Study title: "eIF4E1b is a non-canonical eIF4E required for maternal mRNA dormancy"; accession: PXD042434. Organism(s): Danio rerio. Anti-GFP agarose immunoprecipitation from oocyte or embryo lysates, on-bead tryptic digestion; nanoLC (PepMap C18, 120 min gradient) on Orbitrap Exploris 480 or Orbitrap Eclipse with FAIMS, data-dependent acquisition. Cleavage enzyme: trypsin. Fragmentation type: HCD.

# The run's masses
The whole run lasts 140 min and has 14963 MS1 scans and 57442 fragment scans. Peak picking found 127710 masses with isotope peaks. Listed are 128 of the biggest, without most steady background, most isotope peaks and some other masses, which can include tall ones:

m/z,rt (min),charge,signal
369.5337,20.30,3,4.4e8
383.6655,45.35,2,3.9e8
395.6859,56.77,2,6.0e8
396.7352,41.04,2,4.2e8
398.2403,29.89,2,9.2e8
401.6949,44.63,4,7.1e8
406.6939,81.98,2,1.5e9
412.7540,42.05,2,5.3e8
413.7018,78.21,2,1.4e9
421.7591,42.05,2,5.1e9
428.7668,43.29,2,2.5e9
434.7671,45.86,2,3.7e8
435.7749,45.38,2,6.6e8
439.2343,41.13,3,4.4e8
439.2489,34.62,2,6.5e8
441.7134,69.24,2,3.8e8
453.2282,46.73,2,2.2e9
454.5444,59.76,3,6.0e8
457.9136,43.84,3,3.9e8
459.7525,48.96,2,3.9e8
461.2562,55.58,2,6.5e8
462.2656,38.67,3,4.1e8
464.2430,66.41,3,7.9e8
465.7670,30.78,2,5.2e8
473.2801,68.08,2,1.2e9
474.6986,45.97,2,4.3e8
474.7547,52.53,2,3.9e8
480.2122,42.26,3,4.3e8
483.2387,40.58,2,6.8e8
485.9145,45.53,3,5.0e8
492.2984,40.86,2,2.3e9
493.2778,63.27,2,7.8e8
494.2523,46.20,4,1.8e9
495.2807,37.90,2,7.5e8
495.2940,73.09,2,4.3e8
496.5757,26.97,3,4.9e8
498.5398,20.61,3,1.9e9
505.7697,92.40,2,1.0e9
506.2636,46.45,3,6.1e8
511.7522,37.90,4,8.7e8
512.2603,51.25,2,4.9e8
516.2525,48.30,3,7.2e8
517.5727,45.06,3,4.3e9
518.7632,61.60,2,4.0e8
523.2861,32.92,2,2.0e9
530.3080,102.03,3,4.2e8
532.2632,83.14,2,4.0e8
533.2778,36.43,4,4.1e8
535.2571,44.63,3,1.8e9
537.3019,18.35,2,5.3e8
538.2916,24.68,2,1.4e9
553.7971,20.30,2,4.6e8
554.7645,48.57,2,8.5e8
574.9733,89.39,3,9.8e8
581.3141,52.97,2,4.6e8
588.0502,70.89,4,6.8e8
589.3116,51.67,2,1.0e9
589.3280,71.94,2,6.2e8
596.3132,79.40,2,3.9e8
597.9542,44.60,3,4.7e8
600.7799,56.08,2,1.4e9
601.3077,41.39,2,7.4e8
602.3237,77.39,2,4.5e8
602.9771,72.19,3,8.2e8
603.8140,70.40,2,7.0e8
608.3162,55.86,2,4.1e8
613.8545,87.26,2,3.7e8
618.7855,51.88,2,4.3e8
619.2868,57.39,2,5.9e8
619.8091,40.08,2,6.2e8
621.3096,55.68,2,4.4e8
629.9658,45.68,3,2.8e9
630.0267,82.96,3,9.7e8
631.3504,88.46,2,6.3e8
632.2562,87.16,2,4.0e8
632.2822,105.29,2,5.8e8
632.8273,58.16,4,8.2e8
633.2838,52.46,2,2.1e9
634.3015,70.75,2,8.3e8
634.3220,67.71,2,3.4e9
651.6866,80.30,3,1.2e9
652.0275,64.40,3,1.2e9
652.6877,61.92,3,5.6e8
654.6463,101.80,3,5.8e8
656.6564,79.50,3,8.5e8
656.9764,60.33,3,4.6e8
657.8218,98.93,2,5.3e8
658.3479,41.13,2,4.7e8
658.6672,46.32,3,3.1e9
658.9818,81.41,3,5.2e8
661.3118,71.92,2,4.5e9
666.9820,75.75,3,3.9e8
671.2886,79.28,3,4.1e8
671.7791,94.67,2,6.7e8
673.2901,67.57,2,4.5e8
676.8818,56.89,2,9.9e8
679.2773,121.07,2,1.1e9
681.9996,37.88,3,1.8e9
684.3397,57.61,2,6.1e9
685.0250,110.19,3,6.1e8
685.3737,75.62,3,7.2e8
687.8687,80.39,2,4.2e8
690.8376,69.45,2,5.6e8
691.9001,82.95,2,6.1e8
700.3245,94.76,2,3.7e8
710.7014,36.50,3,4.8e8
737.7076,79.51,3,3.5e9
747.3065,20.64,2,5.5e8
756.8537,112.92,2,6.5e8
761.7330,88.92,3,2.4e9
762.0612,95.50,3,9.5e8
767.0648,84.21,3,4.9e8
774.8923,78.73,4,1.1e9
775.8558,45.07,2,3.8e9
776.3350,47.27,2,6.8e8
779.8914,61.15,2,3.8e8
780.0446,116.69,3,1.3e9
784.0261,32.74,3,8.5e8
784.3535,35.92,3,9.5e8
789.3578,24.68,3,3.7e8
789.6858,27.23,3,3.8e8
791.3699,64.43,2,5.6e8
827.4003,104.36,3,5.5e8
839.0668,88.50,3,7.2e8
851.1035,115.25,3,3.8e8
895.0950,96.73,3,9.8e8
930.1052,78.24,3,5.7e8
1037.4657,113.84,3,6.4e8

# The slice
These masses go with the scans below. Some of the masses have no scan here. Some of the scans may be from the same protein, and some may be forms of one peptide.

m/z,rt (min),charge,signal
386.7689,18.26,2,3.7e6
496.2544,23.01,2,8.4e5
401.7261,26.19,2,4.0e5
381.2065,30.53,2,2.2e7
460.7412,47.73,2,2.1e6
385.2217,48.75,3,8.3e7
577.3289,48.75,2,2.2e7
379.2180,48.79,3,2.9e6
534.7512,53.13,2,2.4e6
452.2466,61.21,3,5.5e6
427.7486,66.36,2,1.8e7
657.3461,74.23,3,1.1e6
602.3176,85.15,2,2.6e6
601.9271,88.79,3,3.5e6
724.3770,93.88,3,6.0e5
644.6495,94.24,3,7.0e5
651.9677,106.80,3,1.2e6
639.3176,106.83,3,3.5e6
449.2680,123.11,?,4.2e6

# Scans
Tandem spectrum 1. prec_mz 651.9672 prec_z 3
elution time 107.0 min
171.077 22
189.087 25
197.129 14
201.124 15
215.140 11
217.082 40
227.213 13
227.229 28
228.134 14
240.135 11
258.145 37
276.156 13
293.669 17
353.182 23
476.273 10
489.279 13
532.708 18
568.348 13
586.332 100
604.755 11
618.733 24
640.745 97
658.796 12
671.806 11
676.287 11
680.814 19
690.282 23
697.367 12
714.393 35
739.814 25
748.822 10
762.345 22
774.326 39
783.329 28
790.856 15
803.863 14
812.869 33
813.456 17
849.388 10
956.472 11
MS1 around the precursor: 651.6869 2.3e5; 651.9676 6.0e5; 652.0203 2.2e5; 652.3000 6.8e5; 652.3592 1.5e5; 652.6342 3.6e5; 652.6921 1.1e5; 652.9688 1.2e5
Fragment annotation:
* 276.156 = y2+
* 476.273 = y4+
* 680.814 = y12++
* 762.345 = y13++
* 812.869 = y14++
* 217.082 = b2+
* 258.145 = y2-H2O+
* 671.806 = y12-H2O++
* 803.863 = y14-H2O++
* 189.087 = a2+
Top hit: TDITYPTGFMDVVSIEK plus a calcium ion in place of two protons (+37.947 Da), site not determined
P(correct): 0.40
Could also be: none

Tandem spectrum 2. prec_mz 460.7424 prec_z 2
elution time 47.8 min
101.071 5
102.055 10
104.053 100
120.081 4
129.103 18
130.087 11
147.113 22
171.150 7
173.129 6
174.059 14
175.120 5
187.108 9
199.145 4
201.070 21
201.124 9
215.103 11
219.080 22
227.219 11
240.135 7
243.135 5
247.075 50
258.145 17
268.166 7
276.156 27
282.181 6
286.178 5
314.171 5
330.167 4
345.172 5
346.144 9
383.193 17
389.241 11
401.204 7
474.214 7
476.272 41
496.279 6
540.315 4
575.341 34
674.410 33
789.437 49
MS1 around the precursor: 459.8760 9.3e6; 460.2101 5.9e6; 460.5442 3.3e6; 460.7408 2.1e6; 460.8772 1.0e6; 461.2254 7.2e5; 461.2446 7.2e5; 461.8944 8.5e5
Fragment annotation:
* 147.113 = y1+
* 276.156 = y2+
* 389.241 = y3+
* 476.272 = y4+
* 575.341 = y5+
* 674.410 = y6+
* 789.437 = y7+
* 247.075 = b2+
* 346.144 = b3+
* 129.103 = y1-H2O+
* 130.087 = y1-NH3+
* 258.145 = y2-H2O+
* 219.080 = a2+
* 171.150 = int(VV-CO)
* 173.129 = int(SI-CO)
* 187.108 = int(VS)
* 199.145 = int(VV)
* 201.124 = int(SI)
* 215.103 = int(DV)
* 243.135 = int(IE)
* 268.166 = int(VVS-H2O)
* 286.178 = int(VVS)
* 314.171 = int(DVV)
* 330.167 = int(SIE)
* 401.204 = int(DVVS)
* 102.055 = imm. E
* 104.053 = imm. M
Top hit: MDVVSIEK
P(correct): 0.99
Could also be: none

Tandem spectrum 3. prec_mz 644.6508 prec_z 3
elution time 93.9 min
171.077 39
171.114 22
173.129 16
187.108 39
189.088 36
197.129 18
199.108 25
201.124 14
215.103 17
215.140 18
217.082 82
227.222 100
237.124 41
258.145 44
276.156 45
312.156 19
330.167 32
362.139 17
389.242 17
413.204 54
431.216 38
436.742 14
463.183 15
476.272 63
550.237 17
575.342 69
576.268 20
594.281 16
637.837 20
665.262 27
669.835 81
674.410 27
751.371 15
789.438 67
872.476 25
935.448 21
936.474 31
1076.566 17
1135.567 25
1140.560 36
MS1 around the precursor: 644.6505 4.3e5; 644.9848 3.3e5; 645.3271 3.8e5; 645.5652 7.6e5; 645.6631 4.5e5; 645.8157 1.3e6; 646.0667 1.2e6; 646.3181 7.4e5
Against scan 2, this peptide measures about 1011.46 Da heavier. The peaks in common include scan 2's y2+, y3+, y4+, y5+, y6+ and y7+.
Fragment annotation:
* 276.156 = y2+
* 389.242 = y3+
* 476.272 = y4+
* 575.342 = y5+
* 674.410 = y6+
* 789.438 = y7+
* 936.474 = y8+
* 1140.560 = y10+
* 669.835 = y12++
* 751.371 = y13++
* 217.082 = b2+
* 330.167 = b3+
* 431.216 = b4+
* 594.281 = b5+
* 258.145 = y2-H2O+
* 872.476 = y8-CH4SO+
* 1076.566 = y10-CH4SO+
* 637.837 = y12-CH4SO++
* 312.156 = b3-H2O+
* 413.204 = b4-H2O+
* 576.268 = b5-H2O+
* 189.088 = a2+
* 171.114 = int(PT-CO)
* 173.129 = int(SI-CO)
* 187.108 = int(VS)
* 197.129 = int(IT-H2O)
* 199.108 = int(PT)
* 201.124 = int(SI)
* 215.103 = int(DV)
* 215.140 = int(IT)
* 362.139 = int(M(ox)DV)
* 550.237 = int(PTGFM(ox))
* 665.262 = int(PTGFM(ox)D)
Top hit: TDITYPTGFM(ox)DVVSIEK
P(correct): 0.99
Could also be: none

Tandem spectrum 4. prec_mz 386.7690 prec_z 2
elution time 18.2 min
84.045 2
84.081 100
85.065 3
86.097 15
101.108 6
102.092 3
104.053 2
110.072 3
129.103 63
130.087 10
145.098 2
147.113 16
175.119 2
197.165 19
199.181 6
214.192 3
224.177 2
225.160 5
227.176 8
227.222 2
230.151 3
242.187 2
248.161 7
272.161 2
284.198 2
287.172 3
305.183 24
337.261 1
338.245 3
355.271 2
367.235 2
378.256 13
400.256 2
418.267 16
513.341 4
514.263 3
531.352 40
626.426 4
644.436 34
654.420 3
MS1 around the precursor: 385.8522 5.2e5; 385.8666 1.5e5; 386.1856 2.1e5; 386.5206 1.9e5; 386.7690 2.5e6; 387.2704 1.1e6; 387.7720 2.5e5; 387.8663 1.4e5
Fragment annotation:
* 147.113 = y1+
* 248.161 = y2+
* 305.183 = y3+
* 418.267 = y4+
* 531.352 = y5+
* 644.436 = y6+
* 242.187 = b2+
* 355.271 = b3+
* 626.426 = b6+
* 129.103 = y1-H2O+
* 130.087 = y1-NH3+
* 230.151 = y2-H2O+
* 287.172 = y3-H2O+
* 400.256 = y4-H2O+
* 513.341 = y5-H2O+
* 224.177 = b2-H2O+
* 225.160 = b2-NH3+
* 337.261 = b3-H2O+
* 338.245 = b3-NH3+
* 101.108 = a1+
* 214.192 = a2+
* 378.256 = parent-NH3++
* 199.181 = int(IL-CO)
* 227.176 = int(IL)
* 272.161 = int(IGT)
* 284.198 = int(LIG)
* 84.081 = imm. K-NH3
* 86.097 = imm. L/I
Top hit: KILIGTK
P(correct): 0.99
Could also be: none

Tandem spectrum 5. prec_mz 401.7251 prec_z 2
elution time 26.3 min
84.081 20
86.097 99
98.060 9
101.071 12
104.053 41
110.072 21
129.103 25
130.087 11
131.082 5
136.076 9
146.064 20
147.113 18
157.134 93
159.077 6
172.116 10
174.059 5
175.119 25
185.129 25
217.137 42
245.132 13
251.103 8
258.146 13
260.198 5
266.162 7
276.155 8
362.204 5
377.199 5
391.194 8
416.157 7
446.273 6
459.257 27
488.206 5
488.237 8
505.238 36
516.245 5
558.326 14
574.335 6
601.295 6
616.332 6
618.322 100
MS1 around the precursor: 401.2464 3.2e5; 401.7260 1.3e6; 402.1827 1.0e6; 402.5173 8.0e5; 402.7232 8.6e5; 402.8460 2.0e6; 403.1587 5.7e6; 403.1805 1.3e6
Fragment annotation:
* 175.119 = y1+
* 391.194 = y3+
* 505.238 = y4+
* 618.322 = y5+
* 185.129 = b2+
* 488.206 = y4-NH3+
* 601.295 = y5-NH3+
* 157.134 = a2+
* 86.097 = imm. L/I
Top hit: AILNTDR
P(correct): 0.75
Could also be: none

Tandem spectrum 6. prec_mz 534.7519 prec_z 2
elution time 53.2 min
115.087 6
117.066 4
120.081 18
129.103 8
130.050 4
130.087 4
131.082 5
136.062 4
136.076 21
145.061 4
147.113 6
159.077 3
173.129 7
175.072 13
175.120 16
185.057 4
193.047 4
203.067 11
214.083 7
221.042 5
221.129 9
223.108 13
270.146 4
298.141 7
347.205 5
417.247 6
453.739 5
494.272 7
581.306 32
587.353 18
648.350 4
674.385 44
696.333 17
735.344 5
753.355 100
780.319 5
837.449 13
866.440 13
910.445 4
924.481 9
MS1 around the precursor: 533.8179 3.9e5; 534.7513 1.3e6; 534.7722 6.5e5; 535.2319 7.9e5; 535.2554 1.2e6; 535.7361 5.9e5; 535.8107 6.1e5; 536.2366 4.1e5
Fragment annotation:
* 175.120 = y1+
* 347.205 = y3+
* 494.272 = y4+
* 581.306 = y5+
* 696.333 = y6+
* 753.355 = y7+
* 866.440 = y8+
* 203.067 = b2+
* 735.344 = y7-H2O+
* 185.057 = b2-H2O+
* 298.141 = b3-H2O+
* 175.072 = a2+
* 120.081 = imm. F
Top hit: DSIGN(deam)SFATR
P(correct): 0.99
Could also be: none

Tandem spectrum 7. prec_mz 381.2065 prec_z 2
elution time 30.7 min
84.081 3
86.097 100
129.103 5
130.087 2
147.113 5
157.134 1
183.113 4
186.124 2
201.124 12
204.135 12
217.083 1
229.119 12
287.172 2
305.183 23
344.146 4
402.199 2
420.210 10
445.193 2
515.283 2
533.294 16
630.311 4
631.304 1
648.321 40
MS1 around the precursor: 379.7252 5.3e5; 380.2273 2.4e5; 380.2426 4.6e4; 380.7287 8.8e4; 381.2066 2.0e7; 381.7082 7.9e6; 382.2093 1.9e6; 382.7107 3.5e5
Fragment annotation:
* 147.113 = y1+
* 204.135 = y2+
* 305.183 = y3+
* 420.210 = y4+
* 533.294 = y5+
* 648.321 = y6+
* 229.119 = b2+
* 129.103 = y1-H2O+
* 130.087 = y1-NH3+
* 186.124 = y2-H2O+
* 287.172 = y3-H2O+
* 402.199 = y4-H2O+
* 515.283 = y5-H2O+
* 630.311 = y6-H2O+
* 201.124 = a2+
* 217.083 = int(DT)
* 344.146 = int(DLD)
* 445.193 = int(DLDT)
* 84.081 = imm. K-NH3
* 86.097 = imm. L/I
Top hit: IDLDTGK
P(correct): 0.99
Could also be: none

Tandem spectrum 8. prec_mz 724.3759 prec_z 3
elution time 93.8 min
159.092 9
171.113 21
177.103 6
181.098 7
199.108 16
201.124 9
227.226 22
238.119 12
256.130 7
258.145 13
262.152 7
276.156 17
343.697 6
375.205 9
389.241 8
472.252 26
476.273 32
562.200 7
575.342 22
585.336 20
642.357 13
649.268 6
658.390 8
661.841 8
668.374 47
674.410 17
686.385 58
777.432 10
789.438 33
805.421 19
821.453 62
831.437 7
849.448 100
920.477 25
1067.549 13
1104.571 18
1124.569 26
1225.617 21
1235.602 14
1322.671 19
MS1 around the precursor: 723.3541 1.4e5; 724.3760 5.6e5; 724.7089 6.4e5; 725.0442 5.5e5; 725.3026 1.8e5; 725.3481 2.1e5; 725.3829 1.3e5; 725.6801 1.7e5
Compared with scan 2, the neutral mass is about 1250.64 Da heavier. Shared peaks include scan 2's y2+, y3+, y4+, y5+, y6+ and y7+.
Fragment annotation:
* 276.156 = y2+
* 389.241 = y3+
* 476.273 = y4+
* 575.342 = y5+
* 674.410 = y6+
* 789.438 = y7+
* 920.477 = y8+
* 1067.549 = y9+
* 1124.569 = y10+
* 1225.617 = y11+
* 1322.671 = y12+
* 661.841 = y12++
* 472.252 = b4+
* 585.336 = b5+
* 686.385 = b6+
* 343.697 = b6++
* 849.448 = b7+
* 1104.571 = b10+
* 258.145 = y2-H2O+
* 668.374 = b6-H2O+
* 831.437 = b7-H2O+
* 658.390 = a6+
* 821.453 = a7+
* 171.113 = int(PT-CO)
* 181.098 = int(PT-H2O)
* 199.108 = int(PT)
* 201.124 = int(SI)
* 238.119 = int(PTG-H2O)
* 256.130 = int(PTG)
* 649.268 = int(PTGFMD)
Top hit: VRTDITYPTGFMDVVSIEK
P(correct): 0.99
Could also be: none

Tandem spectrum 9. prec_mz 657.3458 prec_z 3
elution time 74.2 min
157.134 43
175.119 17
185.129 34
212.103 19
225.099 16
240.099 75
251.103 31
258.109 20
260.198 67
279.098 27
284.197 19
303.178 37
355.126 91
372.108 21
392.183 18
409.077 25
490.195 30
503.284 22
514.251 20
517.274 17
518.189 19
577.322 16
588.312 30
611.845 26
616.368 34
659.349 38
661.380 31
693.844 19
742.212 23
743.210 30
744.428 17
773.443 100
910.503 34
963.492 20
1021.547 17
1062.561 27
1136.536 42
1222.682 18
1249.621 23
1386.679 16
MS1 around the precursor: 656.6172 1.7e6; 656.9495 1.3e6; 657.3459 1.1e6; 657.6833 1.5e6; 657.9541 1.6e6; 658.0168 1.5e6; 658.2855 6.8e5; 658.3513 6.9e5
Fragment annotation:
* 260.198 = y2+
* 577.322 = y5+
* 773.443 = y7+
* 910.503 = y8+
* 1222.682 = y11+
* 611.845 = y11++
* 661.380 = y12++
* 258.109 = b2+
* 240.099 = b2-H2O+
* 355.126 = b3-H2O+
* 518.189 = b4-H2O+
* 251.103 = int(DY-CO)
* 279.098 = int(DY)
* 284.197 = int(IVA)
* 392.183 = int(DYI)
* 514.251 = int(PVTTD)
Top hit: EQDYIVALQHPVTTDIK
P(correct): 0.90
Could also be: none
Further peaks fit a co-eluting peptide: LASTLVHLGEYQAAVDGAR, charge 3, m/z 657.68; its peaks: y1+ 175.119, b2+ 185.129, y3+ 303.178, y5+ 517.274, y6+ 588.312, y7+ 659.349, y11+ 1136.536, y12+ 1249.621, y13+ 1386.679

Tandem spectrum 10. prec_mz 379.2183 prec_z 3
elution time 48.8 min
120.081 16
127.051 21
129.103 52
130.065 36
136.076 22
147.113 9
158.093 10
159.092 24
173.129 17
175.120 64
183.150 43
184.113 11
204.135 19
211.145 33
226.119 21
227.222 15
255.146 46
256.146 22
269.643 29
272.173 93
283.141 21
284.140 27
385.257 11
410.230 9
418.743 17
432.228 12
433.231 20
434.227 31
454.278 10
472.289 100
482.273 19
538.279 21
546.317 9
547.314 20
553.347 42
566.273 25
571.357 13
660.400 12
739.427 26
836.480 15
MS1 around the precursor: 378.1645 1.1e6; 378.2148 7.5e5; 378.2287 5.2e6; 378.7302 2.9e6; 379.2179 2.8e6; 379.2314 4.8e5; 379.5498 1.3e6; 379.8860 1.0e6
Fragment annotation: no ion series assigned
Top hit: unidentified

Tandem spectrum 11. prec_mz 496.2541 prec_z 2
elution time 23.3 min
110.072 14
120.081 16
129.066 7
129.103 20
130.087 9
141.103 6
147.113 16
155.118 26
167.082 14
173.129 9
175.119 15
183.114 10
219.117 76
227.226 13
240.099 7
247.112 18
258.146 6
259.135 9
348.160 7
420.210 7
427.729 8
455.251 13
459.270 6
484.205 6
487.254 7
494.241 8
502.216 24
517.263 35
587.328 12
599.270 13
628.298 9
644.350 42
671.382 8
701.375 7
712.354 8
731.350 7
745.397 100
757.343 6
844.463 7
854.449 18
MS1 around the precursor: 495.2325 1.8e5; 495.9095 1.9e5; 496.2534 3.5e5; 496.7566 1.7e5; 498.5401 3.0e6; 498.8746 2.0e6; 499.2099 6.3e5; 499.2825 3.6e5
Fragment annotation:
* 175.119 = y1+
* 459.270 = y4+
* 587.328 = y6+
* 644.350 = y7+
* 745.397 = y8+
* 844.463 = y9+
* 247.112 = b2+
* 348.160 = b3+
* 183.114 = b2-CH4SO+
* 219.117 = a2+
* 487.254 = parent-H2O++
* 129.066 = int(GA)
* 258.146 = int(VTG)
Top hit: M(ox)VTGGANLGR
P(correct): 0.99
Could also be: none

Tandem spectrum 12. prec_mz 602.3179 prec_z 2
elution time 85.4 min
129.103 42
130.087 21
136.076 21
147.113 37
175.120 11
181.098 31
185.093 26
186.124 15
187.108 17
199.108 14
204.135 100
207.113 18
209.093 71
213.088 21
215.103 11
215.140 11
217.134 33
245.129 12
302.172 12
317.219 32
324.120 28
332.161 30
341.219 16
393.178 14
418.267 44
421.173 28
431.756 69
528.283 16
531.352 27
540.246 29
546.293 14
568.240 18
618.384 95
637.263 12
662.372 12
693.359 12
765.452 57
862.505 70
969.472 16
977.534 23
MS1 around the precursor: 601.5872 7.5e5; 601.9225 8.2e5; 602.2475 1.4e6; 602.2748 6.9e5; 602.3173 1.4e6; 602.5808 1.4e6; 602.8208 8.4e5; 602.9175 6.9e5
Fragment annotation:
* 147.113 = y1+
* 204.135 = y2+
* 317.219 = y3+
* 418.267 = y4+
* 531.352 = y5+
* 618.384 = y6+
* 765.452 = y7+
* 862.505 = y8+
* 431.756 = y8++
* 977.534 = y9+
* 129.103 = y1-H2O+
* 130.087 = y1-NH3+
* 186.124 = y2-H2O+
* 187.108 = y2-NH3+
* 209.093 = b2-H2O+
* 324.120 = b3-H2O+
* 421.173 = b4-H2O+
* 568.240 = b5-H2O+
* 199.108 = a2+
* 185.093 = int(PD-CO)
* 213.088 = int(PD)
* 215.140 = int(LT)
* 217.134 = int(PF-CO)
* 245.129 = int(PF)
* 302.172 = int(SLT)
* 332.161 = int(PFS)
* 546.293 = int(PFSLT)
Top hit: EPDPFSLTIGK
P(correct): 0.99
Could also be: none

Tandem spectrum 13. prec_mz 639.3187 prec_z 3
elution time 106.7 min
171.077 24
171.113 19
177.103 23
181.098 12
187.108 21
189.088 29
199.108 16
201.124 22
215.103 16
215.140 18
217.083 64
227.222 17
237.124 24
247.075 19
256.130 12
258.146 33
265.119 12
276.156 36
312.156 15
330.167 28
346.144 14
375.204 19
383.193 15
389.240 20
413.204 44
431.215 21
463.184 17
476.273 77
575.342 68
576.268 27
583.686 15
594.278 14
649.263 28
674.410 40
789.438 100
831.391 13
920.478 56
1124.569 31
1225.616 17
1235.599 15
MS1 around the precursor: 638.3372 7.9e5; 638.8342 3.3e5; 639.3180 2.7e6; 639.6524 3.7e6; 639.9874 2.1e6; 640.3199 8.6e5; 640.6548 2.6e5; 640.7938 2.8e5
Relative to scan 3, this peptide measures about 16.00 Da lighter. Recurring here: scan 3's b4+, b5+, y2+, y3+, y4+, y5+, y6+ and y7+. Moved by the same mass: scan 3's y8+ to 920.478, y10+ to 1124.569.
Fragment annotation:
* 276.156 = y2+
* 389.240 = y3+
* 476.273 = y4+
* 575.342 = y5+
* 674.410 = y6+
* 789.438 = y7+
* 920.478 = y8+
* 1124.569 = y10+
* 1225.616 = y11+
* 217.083 = b2+
* 330.167 = b3+
* 431.215 = b4+
* 594.278 = b5+
* 258.146 = y2-H2O+
* 312.156 = b3-H2O+
* 413.204 = b4-H2O+
* 576.268 = b5-H2O+
* 831.391 = b8-H2O+
* 189.088 = a2+
* 171.113 = int(PT-CO)
* 181.098 = int(PT-H2O)
* 187.108 = int(VS)
* 199.108 = int(PT)
* 201.124 = int(SI)
* 215.103 = int(DV)
* 215.140 = int(IT)
* 237.124 = int(TY-CO)
* 247.075 = int(MD)
* 256.130 = int(PTG)
* 265.119 = int(TY)
* 346.144 = int(MDV)
* 649.263 = int(PTGFMD)
Top hit: TDITYPTGFMDVVSIEK
P(correct): 0.99
Could also be: none

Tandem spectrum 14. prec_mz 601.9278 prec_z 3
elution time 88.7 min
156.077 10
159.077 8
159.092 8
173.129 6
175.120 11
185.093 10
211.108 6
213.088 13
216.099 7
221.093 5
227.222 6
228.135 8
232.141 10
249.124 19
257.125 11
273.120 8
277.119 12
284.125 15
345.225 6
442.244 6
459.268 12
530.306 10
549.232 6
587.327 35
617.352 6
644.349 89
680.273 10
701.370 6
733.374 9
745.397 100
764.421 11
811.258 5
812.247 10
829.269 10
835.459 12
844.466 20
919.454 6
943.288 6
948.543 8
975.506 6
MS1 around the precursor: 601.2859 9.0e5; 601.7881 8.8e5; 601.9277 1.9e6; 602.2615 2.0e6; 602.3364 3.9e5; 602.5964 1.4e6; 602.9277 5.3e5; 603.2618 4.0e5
Relative to scan 11, the neutral mass is about 812.27 Da heavier. Shared peaks include scan 11's y1+, y4+, y6+, y7+, y8+ and y9+.
Fragment annotation:
* 175.120 = y1+
* 232.141 = y2+
* 345.225 = y3+
* 459.268 = y4+
* 530.306 = y5+
* 587.327 = y6+
* 644.349 = y7+
* 745.397 = y8+
* 844.466 = y9+
* 975.506 = y10+
* 277.119 = b2+
* 549.232 = b5+
* 680.273 = b6+
* 829.269 = b7+
* 442.244 = y4-NH3+
* 811.258 = b7-H2O+
* 812.247 = b7-NH3+
* 943.288 = b8-NH3+
* 249.124 = a2+
* 159.077 = int(TG)
* 216.099 = int(TGG)
* 228.135 = int(NL)
* 273.120 = int(TGN)
Top hit: FETGNMC[+45.9877]MVTGGANLGR
P(correct): 0.90
Could also be: none

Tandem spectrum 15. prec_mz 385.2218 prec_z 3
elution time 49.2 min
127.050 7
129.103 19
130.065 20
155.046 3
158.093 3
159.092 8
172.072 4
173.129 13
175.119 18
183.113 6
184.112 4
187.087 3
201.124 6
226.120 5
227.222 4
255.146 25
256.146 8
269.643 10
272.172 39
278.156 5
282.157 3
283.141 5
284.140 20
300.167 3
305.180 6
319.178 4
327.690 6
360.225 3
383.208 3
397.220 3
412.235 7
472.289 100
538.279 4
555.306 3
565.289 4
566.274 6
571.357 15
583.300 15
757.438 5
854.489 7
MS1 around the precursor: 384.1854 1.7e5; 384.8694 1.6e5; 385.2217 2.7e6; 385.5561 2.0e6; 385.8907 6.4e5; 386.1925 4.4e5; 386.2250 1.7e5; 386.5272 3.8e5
Fragment annotation:
* 175.119 = y1+
* 272.172 = y2+
* 472.289 = y4+
* 571.357 = y5+
* 757.438 = y6+
* 854.489 = y7+
* 172.072 = b2+
* 300.167 = b3+
* 397.220 = b4+
* 583.300 = b5+
* 158.093 = y1-NH3+
* 255.146 = y2-NH3+
* 155.046 = b2-NH3+
* 282.157 = b3-H2O+
* 283.141 = b3-NH3+
* 565.289 = b5-H2O+
* 566.274 = b5-NH3+
* 555.306 = a5+
* 173.129 = int(SL-CO)
* 183.113 = int(SL-H2O)
* 201.124 = int(SL)
* 256.146 = int(PW-CO)
* 284.140 = int(PW)
* 383.208 = int(PWV)
* 412.235 = int(KPW)
* 159.092 = imm. W
Top hit: GNKPWVSLPR
P(correct): 0.99
Could also be: none

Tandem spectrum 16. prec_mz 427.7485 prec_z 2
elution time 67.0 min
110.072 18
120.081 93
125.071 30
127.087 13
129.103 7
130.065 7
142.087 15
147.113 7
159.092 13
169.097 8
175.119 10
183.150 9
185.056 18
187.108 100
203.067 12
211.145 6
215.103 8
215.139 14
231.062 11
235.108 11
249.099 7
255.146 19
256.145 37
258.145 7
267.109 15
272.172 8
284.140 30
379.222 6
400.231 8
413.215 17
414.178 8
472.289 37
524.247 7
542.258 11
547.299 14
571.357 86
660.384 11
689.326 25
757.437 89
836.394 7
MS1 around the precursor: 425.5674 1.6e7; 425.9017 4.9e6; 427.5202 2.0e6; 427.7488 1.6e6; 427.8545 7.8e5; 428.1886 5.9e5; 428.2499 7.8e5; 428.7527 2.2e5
Relative to scan 15, the neutral mass is about 299.16 Da lighter. Shared peaks include scan 15's y1+, y2+, y4+, y5+ and y6+. Shifted by that mass: that scan's b5+ to 284.140 (b2+ here).
Fragment annotation:
* 175.119 = y1+
* 272.172 = y2+
* 472.289 = y4+
* 571.357 = y5+
* 757.437 = y6+
* 379.222 = y6++
* 284.140 = b2+
* 255.146 = y2-NH3+
* 256.145 = a2+
* 159.092 = imm. W
Top hit: PWVSLPR
P(correct): 0.99
Could also be: none

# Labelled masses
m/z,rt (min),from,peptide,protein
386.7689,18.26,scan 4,KILIGTK,rps4x
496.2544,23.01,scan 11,M(ox)VTGGANLGR,rps4x
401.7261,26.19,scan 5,AILNTDR (uncertain),"pfn1, if the peptide is right"
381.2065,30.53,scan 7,IDLDTGK,rps4x
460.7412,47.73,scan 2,MDVVSIEK,rps4x
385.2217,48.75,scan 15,GNKPWVSLPR,rps4x
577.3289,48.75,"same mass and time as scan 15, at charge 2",GNKPWVSLPR,rps4x
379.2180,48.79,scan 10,unknown,-
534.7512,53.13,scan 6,DSIGN(deam)SFATR,rps4x
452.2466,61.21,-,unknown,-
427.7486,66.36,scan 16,PWVSLPR,rps4x
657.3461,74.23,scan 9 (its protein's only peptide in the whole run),EQDYIVALQHPVTTDIK,gne (rests on one peptide)
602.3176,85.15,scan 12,EPDPFSLTIGK,pfn1
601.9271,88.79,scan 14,FETGNMC[+45.9877]MVTGGANLGR,rps4x
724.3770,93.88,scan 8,VRTDITYPTGFMDVVSIEK,rps4x
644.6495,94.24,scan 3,TDITYPTGFM(ox)DVVSIEK,rps4x
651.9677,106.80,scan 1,TDITYPTGFMDVVSIEK with a calcium ion in place of two protons (+37.947 Da) (unlocalised) (only a guess),"rps4x, if the peptide is right"
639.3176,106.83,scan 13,TDITYPTGFMDVVSIEK,rps4x
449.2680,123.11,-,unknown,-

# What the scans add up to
- Scans 2, 3, 4, 6, 7, 8, 11, 13, 14, 15 and 16: 10 peptides of Small ribosomal subunit protein eS4 (rps4x, Q642H9). These scans cover residues 76-94, 128-134, 162-168, 175-191, 212-221 and 231-240 of its 263 residues. Scan 1 may belong here too.